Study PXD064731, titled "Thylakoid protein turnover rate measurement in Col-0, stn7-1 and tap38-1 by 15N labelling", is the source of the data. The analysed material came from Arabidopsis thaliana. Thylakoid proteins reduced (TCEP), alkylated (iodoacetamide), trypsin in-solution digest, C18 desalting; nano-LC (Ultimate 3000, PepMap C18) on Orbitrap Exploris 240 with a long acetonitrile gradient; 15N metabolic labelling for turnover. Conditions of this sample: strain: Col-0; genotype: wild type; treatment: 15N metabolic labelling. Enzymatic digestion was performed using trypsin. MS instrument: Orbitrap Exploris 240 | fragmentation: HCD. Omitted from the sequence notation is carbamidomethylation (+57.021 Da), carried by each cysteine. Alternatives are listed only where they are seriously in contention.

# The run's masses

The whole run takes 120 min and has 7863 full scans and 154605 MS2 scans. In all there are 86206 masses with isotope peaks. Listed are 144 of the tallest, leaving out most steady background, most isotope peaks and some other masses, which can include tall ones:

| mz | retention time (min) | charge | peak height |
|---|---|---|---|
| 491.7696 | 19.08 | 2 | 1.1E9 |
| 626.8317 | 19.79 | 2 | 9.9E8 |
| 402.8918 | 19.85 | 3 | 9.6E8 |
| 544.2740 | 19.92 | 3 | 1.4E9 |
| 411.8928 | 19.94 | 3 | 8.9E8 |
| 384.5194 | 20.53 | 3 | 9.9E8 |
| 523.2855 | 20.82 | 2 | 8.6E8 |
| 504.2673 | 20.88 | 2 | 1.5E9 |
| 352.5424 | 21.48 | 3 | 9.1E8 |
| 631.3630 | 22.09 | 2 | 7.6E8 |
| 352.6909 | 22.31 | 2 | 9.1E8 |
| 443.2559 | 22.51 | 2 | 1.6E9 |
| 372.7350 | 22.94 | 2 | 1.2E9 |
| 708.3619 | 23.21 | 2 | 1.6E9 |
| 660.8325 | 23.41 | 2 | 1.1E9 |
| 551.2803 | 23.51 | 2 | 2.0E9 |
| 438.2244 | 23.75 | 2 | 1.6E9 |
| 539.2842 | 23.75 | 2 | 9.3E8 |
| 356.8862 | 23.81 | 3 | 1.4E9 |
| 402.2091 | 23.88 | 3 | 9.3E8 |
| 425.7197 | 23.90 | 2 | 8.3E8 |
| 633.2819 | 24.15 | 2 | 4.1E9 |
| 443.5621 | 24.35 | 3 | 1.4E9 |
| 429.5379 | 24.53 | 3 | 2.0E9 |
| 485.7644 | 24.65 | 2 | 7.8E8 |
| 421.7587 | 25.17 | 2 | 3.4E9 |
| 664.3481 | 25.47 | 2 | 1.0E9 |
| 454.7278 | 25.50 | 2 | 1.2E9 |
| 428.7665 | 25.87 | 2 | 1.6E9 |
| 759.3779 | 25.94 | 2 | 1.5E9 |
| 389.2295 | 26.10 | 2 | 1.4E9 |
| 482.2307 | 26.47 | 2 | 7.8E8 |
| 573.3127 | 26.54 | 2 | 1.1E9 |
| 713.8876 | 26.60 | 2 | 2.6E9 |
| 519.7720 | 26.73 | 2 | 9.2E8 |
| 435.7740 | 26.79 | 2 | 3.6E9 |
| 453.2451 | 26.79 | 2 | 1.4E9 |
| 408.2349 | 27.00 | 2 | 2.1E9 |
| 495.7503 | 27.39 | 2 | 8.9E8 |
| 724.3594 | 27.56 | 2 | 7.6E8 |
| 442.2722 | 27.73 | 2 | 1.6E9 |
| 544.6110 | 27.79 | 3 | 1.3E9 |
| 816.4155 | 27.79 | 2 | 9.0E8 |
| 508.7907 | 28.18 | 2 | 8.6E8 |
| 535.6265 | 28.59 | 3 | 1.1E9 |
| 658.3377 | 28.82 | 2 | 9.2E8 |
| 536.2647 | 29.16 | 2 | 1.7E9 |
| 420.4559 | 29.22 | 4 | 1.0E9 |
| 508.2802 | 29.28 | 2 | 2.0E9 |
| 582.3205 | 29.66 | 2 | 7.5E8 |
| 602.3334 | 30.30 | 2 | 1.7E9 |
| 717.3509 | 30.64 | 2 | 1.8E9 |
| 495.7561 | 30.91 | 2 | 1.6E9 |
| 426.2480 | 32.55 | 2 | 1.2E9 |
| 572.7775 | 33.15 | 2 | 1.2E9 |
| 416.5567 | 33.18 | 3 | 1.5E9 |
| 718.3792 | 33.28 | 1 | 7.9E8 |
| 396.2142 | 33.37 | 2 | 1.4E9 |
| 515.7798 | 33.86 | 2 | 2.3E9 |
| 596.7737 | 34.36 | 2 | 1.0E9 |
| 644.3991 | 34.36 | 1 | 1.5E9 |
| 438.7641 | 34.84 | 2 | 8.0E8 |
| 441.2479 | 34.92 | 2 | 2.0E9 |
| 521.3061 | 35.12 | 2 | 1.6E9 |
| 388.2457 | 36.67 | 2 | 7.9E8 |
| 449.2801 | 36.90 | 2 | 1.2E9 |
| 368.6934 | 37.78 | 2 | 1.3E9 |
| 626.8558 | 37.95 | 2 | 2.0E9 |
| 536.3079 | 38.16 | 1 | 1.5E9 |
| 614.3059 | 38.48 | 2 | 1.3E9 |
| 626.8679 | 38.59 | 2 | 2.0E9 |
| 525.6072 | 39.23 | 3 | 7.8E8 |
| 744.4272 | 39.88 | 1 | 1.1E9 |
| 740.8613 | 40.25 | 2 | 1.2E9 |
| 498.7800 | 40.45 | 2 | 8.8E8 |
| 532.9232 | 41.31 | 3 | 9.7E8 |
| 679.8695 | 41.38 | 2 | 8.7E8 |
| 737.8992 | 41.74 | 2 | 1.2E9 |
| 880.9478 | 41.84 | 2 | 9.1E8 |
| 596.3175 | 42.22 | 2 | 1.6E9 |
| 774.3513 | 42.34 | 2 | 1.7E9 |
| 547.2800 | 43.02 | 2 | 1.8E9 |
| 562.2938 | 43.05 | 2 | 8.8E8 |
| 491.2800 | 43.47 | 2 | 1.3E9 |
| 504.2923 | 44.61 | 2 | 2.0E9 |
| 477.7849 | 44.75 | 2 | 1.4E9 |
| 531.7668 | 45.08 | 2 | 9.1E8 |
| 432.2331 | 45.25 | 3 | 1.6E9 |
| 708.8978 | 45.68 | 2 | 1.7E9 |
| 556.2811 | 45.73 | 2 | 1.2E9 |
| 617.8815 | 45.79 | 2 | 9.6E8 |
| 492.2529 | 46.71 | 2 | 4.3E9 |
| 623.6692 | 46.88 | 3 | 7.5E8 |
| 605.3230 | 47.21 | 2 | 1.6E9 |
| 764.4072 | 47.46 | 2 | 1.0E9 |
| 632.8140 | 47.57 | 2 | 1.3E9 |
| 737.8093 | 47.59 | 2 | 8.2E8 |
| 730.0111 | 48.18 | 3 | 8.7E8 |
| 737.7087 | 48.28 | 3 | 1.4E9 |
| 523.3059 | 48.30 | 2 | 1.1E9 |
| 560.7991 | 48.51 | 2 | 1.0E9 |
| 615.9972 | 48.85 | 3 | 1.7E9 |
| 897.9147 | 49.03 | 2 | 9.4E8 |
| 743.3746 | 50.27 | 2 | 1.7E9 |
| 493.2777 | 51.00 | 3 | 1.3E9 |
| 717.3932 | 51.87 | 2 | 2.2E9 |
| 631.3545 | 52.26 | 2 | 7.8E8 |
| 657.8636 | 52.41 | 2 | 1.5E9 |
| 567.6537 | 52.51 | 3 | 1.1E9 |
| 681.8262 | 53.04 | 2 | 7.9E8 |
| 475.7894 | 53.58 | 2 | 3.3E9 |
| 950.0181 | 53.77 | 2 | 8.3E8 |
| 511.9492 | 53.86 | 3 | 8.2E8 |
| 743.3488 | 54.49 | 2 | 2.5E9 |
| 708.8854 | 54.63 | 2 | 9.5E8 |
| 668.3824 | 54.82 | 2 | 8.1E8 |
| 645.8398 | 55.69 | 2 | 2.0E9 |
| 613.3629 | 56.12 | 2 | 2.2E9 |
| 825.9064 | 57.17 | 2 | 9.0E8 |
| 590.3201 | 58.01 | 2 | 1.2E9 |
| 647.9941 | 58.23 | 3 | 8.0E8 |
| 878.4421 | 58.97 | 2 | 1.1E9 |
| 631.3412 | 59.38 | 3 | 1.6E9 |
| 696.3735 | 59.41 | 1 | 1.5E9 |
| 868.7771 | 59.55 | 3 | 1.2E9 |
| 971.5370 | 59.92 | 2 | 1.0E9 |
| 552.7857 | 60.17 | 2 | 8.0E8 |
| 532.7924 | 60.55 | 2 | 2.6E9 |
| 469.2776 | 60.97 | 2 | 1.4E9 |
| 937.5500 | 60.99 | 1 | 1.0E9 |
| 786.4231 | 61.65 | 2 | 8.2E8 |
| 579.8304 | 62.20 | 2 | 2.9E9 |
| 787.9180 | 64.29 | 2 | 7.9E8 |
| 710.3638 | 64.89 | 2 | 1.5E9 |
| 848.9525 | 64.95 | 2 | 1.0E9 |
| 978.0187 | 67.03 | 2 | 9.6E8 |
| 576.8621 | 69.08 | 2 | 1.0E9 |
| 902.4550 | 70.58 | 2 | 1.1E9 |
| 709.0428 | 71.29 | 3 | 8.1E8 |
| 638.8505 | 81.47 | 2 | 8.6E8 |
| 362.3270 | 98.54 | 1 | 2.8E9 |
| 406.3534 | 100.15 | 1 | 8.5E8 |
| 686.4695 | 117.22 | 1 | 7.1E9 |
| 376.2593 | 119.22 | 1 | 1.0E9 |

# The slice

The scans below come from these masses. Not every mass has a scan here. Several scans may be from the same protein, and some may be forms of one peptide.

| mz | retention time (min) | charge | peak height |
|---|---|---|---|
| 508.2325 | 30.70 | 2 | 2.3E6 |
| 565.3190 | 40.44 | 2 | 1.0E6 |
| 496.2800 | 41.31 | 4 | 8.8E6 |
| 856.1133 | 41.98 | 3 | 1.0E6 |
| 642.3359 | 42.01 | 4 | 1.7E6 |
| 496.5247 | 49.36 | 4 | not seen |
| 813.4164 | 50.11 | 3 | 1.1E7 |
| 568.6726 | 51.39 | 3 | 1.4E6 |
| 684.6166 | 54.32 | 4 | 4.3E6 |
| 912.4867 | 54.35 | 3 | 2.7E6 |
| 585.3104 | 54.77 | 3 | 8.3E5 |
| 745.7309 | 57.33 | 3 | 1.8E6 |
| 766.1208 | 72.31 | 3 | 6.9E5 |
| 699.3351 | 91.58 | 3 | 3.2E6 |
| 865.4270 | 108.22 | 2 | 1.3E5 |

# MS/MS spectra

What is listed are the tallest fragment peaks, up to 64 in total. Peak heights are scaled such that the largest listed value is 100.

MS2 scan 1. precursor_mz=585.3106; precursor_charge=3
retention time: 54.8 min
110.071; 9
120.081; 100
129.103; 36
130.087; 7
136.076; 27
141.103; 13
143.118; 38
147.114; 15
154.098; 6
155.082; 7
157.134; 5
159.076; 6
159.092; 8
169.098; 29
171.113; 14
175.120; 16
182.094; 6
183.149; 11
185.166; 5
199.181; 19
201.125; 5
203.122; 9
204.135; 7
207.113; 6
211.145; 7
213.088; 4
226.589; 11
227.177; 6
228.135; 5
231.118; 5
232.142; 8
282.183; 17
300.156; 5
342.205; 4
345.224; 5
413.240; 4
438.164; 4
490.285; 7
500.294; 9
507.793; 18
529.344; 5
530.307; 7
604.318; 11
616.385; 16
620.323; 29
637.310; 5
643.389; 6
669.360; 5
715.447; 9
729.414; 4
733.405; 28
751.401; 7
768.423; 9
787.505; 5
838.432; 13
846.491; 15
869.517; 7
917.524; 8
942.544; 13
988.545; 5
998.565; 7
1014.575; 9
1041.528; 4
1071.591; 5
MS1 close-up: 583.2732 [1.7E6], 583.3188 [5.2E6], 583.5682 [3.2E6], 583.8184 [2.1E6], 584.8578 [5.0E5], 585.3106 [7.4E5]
Fragment annotation: 120.081: immonium F; 159.076: b2; 175.120: y1; 490.285: y4; 604.318: y5; 669.360: b7; 751.401: y6; 768.423: b8; 838.432: y7
Proposed peptide: ASGLKPDVFSFNAMIR with an M+1 precursor - 0.95
From: Small ribosomal subunit protein mS78 (rPPR3a) (At1g55890, Q9LG23)

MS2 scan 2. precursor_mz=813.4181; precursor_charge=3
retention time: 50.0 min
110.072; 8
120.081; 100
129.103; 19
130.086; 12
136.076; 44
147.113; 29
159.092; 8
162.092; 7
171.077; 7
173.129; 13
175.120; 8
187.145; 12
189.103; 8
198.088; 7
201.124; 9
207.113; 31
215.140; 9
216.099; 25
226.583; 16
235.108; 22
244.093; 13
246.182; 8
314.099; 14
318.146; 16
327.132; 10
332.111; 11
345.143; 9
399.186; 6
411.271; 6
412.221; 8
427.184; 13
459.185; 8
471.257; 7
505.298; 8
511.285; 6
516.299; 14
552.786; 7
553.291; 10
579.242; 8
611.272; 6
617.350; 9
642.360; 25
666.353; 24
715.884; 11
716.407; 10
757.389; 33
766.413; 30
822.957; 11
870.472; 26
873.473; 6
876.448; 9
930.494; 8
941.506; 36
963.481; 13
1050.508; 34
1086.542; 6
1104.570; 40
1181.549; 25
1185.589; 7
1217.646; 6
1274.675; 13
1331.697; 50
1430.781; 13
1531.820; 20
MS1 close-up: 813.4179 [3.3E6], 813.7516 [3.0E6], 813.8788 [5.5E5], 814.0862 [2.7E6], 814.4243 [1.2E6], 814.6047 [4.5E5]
Fragment annotation: 110.072: immonium H; 120.081: immonium F; 129.103: y1-18; 130.086: y1-17; 136.076: immonium Y; 147.113: y1; 187.145: int TI-28; 198.088: int TN-18; 201.124: y4-17^2+; 207.113: a2; 215.140: int TI; 216.099: int TN; 235.108: b2; 244.093: int NE; 246.182: y2; 318.146: b3-18; 327.132: int TNE-18; 345.143: int TNE; 459.185: int TNEN; 471.257: y9^2+; 505.298: y5; 552.786: y10^2+; 579.242: b5; 642.360: y6; 666.353: y13^2+; 715.884: y14^2+; 757.389: y7; 766.413: y15^2+; 822.957: y16^2+; 870.472: y8; 873.473: y17^2+; 930.494: y18^2+; 941.506: y9; 1086.542: y10-18; 1104.570: y10; 1217.646: y11; 1274.675: y12; 1331.697: y13; 1430.781: y14; 1531.820: y15
Proposed peptide: FSTNENTITVGGLYAIDHSTAVK - 0.99
From: Mitochondrial outer membrane protein porin 2 (VDAC2, Q9FJX3)
Another precursor seems to contribute: EDSIMSSCVTPLMR/2 at m/z 813.38, with 175.120: y1; 332.111: b3; 516.299: y4; 876.448: y7; 963.481: y8; 1050.508: y9; 1181.549: y10

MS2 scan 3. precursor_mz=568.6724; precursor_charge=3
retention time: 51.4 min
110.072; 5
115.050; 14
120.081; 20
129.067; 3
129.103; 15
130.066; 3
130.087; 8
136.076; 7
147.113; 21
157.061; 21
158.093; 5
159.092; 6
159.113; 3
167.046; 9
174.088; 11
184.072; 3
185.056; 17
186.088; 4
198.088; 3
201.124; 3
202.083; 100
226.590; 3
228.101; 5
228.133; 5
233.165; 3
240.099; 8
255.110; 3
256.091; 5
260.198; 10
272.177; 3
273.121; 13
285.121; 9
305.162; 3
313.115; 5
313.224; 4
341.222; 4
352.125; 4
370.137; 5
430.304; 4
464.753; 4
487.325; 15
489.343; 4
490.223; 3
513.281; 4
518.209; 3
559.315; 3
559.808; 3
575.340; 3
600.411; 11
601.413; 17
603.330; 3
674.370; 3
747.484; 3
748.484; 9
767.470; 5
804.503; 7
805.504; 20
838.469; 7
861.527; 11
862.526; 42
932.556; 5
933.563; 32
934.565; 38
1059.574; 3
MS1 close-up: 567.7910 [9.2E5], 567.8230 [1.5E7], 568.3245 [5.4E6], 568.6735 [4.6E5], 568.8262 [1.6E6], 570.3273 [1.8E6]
Fragment annotation: 129.103: y1-18; 130.087: y1-17; 136.076: immonium Y; 147.113: y1; 201.124: b2; 260.198: y2; 767.470: b7; 838.469: y7
Proposed peptide: LSIKPDIVSYNTLIK - 0.90
From: Small ribosomal subunit protein mS78 (rPPR3a) (At1g55890, Q9LG23)
Another precursor seems to contribute: SNAGGFLGGLIK/2 at m/z 567.32, with 202.083: b2; 273.121: b3; 430.304: y4; 487.325: y5; 600.411: y6; 747.484: y7; 804.503: y8; 861.527: y9; 932.556: y10

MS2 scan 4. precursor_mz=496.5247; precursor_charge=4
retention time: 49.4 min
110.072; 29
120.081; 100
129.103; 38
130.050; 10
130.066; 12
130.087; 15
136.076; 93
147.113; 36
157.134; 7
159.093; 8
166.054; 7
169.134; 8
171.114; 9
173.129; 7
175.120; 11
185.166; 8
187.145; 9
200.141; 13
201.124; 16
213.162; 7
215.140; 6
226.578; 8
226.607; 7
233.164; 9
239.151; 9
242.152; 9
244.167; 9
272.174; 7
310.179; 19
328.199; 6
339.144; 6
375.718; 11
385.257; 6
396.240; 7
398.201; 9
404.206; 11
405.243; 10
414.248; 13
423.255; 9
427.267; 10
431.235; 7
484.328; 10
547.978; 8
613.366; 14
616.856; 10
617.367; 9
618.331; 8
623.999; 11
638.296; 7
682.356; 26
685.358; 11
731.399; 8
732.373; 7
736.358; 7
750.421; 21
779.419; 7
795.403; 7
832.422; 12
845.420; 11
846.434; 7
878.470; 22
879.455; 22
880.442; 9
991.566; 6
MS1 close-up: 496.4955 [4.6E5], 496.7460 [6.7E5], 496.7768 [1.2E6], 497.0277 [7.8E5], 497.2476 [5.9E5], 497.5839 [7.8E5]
Fragment annotation: 110.072: immonium H; 175.120: y1; 200.141: a2; 242.152: int LGA; 272.174: y2; 375.718: y6^2+; 385.257: y3; 431.235: y7-17^2+; 484.328: y4; 613.366: y5; 616.856: y11^2+; 623.999: y17^3+; 638.296: b6; 750.421: y6; 878.470: y7; 991.566: y8
Proposed peptide: LNN[Deamidated]HGTLGALLQHEVLPR - 0.50 or LN[Deamidated]NHGTLGALLQHEVLPR - 0.35 or LNNHGTLGALLQ[Deamidated]HEVLPR - 0.05
From: Mitochondrial outer membrane protein porin 2 (VDAC2, Q9FJX3)

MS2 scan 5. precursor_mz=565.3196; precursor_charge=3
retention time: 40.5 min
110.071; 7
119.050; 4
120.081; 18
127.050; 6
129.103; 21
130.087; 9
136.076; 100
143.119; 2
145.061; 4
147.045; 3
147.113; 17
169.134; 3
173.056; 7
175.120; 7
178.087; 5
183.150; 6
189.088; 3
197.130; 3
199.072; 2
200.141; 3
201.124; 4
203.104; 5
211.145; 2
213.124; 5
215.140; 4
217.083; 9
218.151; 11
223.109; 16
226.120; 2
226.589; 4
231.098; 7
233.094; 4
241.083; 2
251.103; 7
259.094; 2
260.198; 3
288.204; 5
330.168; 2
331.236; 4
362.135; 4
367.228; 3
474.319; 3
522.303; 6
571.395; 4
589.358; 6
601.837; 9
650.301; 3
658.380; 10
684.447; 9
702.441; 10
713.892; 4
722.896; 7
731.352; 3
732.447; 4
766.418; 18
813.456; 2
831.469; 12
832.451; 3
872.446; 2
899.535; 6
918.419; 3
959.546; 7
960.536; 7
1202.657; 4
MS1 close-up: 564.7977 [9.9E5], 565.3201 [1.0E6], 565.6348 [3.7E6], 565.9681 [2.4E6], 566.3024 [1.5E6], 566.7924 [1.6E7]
Fragment annotation: 110.071: immonium H; 175.120: y1; 288.204: y2; 571.395: y5
Proposed peptide: KPVEATMEHVLVALR with an M+1 precursor - 0.35 or another sequence or form - 0.65
From: hypothetical protein (AT9943_LOCUS22803, A0A7G2FI33), if the peptide is right

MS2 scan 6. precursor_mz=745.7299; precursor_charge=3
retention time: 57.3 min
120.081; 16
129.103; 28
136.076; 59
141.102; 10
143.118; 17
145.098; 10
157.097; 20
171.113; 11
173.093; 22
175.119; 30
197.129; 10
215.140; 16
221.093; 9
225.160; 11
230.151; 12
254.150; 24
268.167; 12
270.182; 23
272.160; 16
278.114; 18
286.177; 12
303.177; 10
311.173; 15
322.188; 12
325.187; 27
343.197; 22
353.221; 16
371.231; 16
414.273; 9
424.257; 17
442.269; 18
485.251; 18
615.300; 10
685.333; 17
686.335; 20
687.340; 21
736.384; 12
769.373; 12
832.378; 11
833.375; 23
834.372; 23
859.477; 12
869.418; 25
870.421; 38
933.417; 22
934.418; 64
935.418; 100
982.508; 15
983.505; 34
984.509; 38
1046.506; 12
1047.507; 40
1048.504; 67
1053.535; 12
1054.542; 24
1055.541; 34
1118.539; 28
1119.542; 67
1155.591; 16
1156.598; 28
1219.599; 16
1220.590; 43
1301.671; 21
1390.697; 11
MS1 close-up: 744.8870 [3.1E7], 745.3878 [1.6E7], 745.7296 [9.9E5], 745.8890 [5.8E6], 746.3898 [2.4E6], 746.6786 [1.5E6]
Fragment annotation: 129.103: y1-18; 136.076: immonium Y; 278.114: b2; 687.340: b7-18; 1301.671: y12
Proposed peptide: YNAGISVTKPDACLSIILGDK - 0.60 or another sequence or form - 0.40
From: Mitochondrial outer membrane protein porin 2 (VDAC2, Q9FJX3), if the peptide is right

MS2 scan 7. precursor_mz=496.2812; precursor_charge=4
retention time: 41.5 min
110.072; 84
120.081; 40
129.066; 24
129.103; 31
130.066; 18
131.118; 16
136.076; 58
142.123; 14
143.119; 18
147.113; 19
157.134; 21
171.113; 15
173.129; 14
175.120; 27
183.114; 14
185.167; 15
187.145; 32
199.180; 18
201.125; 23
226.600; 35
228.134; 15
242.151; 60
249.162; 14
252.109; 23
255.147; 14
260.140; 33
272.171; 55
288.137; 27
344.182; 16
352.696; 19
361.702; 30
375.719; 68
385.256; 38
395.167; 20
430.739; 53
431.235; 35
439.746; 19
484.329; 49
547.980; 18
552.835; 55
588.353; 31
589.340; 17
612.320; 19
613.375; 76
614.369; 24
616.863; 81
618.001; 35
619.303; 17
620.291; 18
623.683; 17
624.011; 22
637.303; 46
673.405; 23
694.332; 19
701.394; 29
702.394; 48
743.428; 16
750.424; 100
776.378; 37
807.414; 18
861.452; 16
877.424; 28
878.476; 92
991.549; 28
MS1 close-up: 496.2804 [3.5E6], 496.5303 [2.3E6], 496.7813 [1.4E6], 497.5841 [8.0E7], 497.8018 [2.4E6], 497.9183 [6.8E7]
Fragment annotation: 110.072: immonium H; 129.066: int GA; 143.119: int LG-28; 171.113: int LG; 175.120: y1; 228.134: b2; 242.151: int LQ; 252.109: int NH; 255.147: y2-17; 272.171: y2; 375.719: y6^2+; 385.256: y3; 395.167: int QHE; 430.739: y7-18^2+; 431.235: y7-17^2+; 439.746: y7^2+; 484.329: y4; 552.835: y9^2+; 588.353: y10^2+; 613.375: y5; 616.863: y11^2+; 619.303: b6-18; 620.291: b6-17; 623.683: y17^3+; 624.011: y17^3+ M+1; 637.303: b6; 673.405: y12^2+; 743.428: y14-18^2+; 750.424: y6; 807.414: b8; 861.452: y7-17; 878.476: y7; 991.549: b10
Proposed peptide: LNNHGTLGALLQHEVLPR - 0.99
From: Mitochondrial outer membrane protein porin 2 (VDAC2, Q9FJX3)

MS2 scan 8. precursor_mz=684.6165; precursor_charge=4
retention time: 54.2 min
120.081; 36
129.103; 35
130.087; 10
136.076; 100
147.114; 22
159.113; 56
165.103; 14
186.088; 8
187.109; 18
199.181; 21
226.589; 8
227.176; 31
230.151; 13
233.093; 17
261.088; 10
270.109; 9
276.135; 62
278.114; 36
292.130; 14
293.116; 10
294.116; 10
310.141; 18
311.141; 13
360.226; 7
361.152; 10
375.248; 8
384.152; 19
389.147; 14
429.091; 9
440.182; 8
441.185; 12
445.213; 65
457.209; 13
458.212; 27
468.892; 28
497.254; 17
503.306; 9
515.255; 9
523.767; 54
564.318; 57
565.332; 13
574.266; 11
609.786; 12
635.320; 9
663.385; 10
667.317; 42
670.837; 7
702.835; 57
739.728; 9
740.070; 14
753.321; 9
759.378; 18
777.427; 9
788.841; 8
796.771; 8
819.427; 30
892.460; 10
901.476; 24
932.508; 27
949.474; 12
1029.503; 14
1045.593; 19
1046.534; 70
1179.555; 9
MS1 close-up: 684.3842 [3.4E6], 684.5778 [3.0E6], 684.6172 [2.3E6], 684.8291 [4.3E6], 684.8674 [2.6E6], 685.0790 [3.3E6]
Fragment annotation: 129.103: y1-18; 130.087: y1-17; 136.076: immonium Y; 147.114: y1; 261.088: b2-17; 278.114: b2; 389.147: b4-17; 739.728: b21^3+; 777.427: y22^3+; 819.427: y8; 901.476: y17^2+; 932.508: y9; 1045.593: y10
Proposed peptide: YNAGISVTKPDACLSIILGDKGDSLK - 0.90
From: Mitochondrial outer membrane protein porin 2 (VDAC2, Q9FJX3)

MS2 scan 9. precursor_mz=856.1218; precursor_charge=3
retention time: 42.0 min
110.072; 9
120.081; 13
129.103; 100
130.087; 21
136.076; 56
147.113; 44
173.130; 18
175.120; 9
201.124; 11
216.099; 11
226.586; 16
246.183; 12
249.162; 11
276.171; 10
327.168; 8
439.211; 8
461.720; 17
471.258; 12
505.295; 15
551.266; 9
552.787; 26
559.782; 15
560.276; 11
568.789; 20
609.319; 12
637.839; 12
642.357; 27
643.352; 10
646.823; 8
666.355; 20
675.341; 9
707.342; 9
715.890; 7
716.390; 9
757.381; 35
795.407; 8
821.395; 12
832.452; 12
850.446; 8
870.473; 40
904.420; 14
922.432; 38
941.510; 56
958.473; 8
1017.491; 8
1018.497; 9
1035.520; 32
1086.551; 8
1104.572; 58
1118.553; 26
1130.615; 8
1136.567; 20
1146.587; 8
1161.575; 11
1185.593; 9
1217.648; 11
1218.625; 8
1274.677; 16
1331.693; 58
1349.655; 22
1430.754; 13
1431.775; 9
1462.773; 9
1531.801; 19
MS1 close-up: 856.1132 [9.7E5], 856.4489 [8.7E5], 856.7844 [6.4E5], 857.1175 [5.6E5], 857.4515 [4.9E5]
Relative to scan 2, this peptide measures about 128.11 Da heavier. Shared peaks include scan 2's y10^2+, y11, y12, y13, y13^2+, y14, y14^2+ and y15. Moved by the same mass: that scan's b5 to 707.342 (b6 here).
Fragment annotation: 110.072: immonium H; 120.081: immonium F; 129.103: y1-18; 130.087: y1-17; 136.076: immonium Y; 147.113: y1; 201.124: y4-17^2+; 216.099: int TN; 246.183: y2; 276.171: b2; 461.720: b8^2+; 471.258: y9^2+; 505.295: y5; 552.787: y10^2+; 559.782: b10-18^2+; 560.276: b5-18; 568.789: b10^2+; 609.319: y11^2+; 637.839: y12^2+; 642.357: y6; 646.823: b12^2+; 666.355: y13^2+; 675.341: b13^2+; 707.342: b6; 715.890: y14^2+; 716.390: y14^2+ M+1; 757.381: y7; 821.395: b7; 850.446: precursor-17^3+; 870.473: y8; 904.420: b8-18; 922.432: b8; 941.510: y9; 1017.491: b9-18; 1018.497: b9-17; 1035.520: b9; 1086.551: y10-18; 1104.572: y10; 1118.553: b10-18; 1136.567: b10; 1217.648: y11; 1274.677: y12; 1331.693: y13; 1349.655: b13; 1430.754: y14; 1462.773: b14; 1531.801: y15
Proposed peptide: KFSTNENTITVGGLYAIDHSTAVK - 0.90
From: Mitochondrial outer membrane protein porin 2 (VDAC2, Q9FJX3)

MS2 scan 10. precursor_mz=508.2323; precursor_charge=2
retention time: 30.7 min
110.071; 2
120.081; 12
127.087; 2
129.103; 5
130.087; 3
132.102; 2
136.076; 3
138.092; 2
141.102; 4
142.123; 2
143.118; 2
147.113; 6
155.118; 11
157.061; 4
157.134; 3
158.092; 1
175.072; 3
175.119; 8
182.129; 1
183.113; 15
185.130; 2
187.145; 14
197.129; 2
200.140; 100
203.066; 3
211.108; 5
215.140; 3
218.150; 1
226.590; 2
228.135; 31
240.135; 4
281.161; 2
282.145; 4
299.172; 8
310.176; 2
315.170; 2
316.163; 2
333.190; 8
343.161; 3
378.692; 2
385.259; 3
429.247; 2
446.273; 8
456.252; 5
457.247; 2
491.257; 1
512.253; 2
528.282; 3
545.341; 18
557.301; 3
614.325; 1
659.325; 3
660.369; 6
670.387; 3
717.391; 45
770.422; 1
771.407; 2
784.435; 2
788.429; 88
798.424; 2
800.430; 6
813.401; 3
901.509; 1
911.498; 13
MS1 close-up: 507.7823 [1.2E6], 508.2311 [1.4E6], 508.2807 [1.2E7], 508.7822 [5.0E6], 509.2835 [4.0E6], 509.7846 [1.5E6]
Fragment annotation: 120.081: immonium F; 129.103: y1-18; 130.087: y1-17; 136.076: immonium Y; 147.113: y1; 175.072: a2; 203.066: b2; 310.176: y2; 378.692: y6^2+; 457.247: y3; 528.282: y4; 659.325: y5; 813.401: y7
Proposed peptide: SDGPMAFYK - 0.90
From: Mitochondrial uncoupling protein 1 (PUMP1, O81845)
Another precursor seems to contribute: NLAGDVIGTR/2 at m/z 508.28, with 175.119: y1; 228.135: b2; 299.172: b3; 333.190: y3; 446.273: y4; 545.341: y5; 660.369: y6; 717.391: y7; 788.429: y8; 901.509: y9

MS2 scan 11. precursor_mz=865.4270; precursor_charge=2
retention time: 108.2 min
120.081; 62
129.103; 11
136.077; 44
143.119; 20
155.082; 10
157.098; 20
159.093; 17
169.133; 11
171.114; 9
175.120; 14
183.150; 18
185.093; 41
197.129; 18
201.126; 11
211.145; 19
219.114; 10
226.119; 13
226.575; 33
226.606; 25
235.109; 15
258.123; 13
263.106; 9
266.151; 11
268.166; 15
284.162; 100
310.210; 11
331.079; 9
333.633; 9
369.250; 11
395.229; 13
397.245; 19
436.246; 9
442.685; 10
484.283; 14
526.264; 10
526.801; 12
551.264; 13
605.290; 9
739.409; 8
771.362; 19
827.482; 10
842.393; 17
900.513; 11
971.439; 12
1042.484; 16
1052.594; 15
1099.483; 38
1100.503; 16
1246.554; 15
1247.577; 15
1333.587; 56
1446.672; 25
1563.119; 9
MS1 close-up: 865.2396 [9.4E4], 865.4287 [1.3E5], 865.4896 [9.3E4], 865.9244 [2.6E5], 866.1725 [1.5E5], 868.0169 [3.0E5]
Fragment annotation: 120.081: immonium F; 129.103: y1-18; 136.077: immonium Y; 157.098: a2; 169.133: int PV-28; 185.093: b2; 197.129: int PV; 201.126: int IS; 235.109: int SF; 266.151: b3-18; 284.162: b3; 369.250: a4; 397.245: b4; 436.246: y4; 484.283: b5; 551.264: y5; 771.362: y7; 842.393: y8; 971.439: y9; 1042.484: y10; 1099.483: y11; 1246.554: y12; 1333.587: y13; 1446.672: y14
Proposed peptide: SPVISFGAEAGYDTTSK - 0.99
From: Mitochondrial outer membrane protein porin 2 (VDAC2, Q9FJX3)

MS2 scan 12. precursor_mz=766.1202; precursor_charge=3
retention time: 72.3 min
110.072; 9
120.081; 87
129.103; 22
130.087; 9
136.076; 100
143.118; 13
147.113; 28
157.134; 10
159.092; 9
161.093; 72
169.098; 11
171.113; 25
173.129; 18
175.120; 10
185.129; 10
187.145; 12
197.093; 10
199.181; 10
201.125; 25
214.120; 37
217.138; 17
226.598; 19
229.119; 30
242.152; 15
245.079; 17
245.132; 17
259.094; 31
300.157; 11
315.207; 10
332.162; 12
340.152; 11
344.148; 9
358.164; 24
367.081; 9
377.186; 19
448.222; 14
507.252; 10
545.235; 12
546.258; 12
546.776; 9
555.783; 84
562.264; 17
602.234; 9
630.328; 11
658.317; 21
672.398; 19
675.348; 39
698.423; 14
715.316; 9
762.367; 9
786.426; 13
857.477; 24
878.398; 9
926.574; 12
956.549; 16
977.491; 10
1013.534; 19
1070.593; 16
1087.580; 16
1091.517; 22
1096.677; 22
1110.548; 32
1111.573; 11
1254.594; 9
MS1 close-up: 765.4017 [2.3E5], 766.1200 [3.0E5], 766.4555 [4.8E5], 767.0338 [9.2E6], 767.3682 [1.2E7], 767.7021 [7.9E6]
Fragment annotation: 129.103: y1-18; 130.087: y1-17; 147.113: y1; 672.398: y6; 786.426: y7; 857.477: y8; 926.574: b10; 956.549: y9; 1087.580: y10; 1096.677: b12
Proposed peptide: KILAGLTTGALGIMVANPTDLVK - 0.90
From: Mitochondrial uncoupling protein 1 (PUMP1, O81845)

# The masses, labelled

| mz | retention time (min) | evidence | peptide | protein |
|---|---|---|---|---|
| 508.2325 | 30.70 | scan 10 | SDGPMAFYK | PUMP1 |
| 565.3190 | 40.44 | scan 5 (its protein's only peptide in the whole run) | KPVEATMEHVLVALR with an M+1 precursor (only a guess) | hypothetical protein (A0A7G2FI33), if the peptide is right (rests on one peptide) |
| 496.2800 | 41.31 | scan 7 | LNNHGTLGALLQHEVLPR | VDAC2 |
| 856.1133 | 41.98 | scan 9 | KFSTNENTITVGGLYAIDHSTAVK | VDAC2 |
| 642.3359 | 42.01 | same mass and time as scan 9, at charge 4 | KFSTNENTITVGGLYAIDHSTAVK | VDAC2 |
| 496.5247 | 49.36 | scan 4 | LNN[Deamidated]HGTLGALLQHEVLPR (site uncertain) | VDAC2 |
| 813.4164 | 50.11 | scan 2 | FSTNENTITVGGLYAIDHSTAVK | VDAC2 |
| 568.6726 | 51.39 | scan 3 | LSIKPDIVSYNTLIK | At1g55890 |
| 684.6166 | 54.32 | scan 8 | YNAGISVTKPDACLSIILGDKGDSLK | VDAC2 |
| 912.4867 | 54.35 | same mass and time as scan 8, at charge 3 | YNAGISVTKPDACLSIILGDKGDSLK | VDAC2 |
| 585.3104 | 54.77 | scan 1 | ASGLKPDVFSFNAMIR with an M+1 precursor | At1g55890 |
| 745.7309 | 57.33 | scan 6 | YNAGISVTKPDACLSIILGDK (uncertain) | VDAC2, if the peptide is right |
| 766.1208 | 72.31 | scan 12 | KILAGLTTGALGIMVANPTDLVK | PUMP1 |
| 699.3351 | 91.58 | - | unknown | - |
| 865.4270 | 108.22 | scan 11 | SPVISFGAEAGYDTTSK | VDAC2 |

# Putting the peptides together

- Scans 1 and 3: 2 peptides of Small ribosomal subunit protein mS78 (rPPR3a) (At1g55890, Q9LG23). These scans cover residues 174-188 and 278-293 of its 398 residues.
- Scans 2, 4, 7, 8, 9 and 11: 5 peptides of Mitochondrial outer membrane protein porin 2 (VDAC2, Q9FJX3). These scans cover residues 137-153, 158-183, 205-228 and 231-248 of its 276 residues. Scan 6 may belong here too.
- Scans 10 and 12: 2 peptides of Mitochondrial uncoupling protein 1 (PUMP1, O81845). These scans cover residues 117-139 and 262-270 of its 306 residues.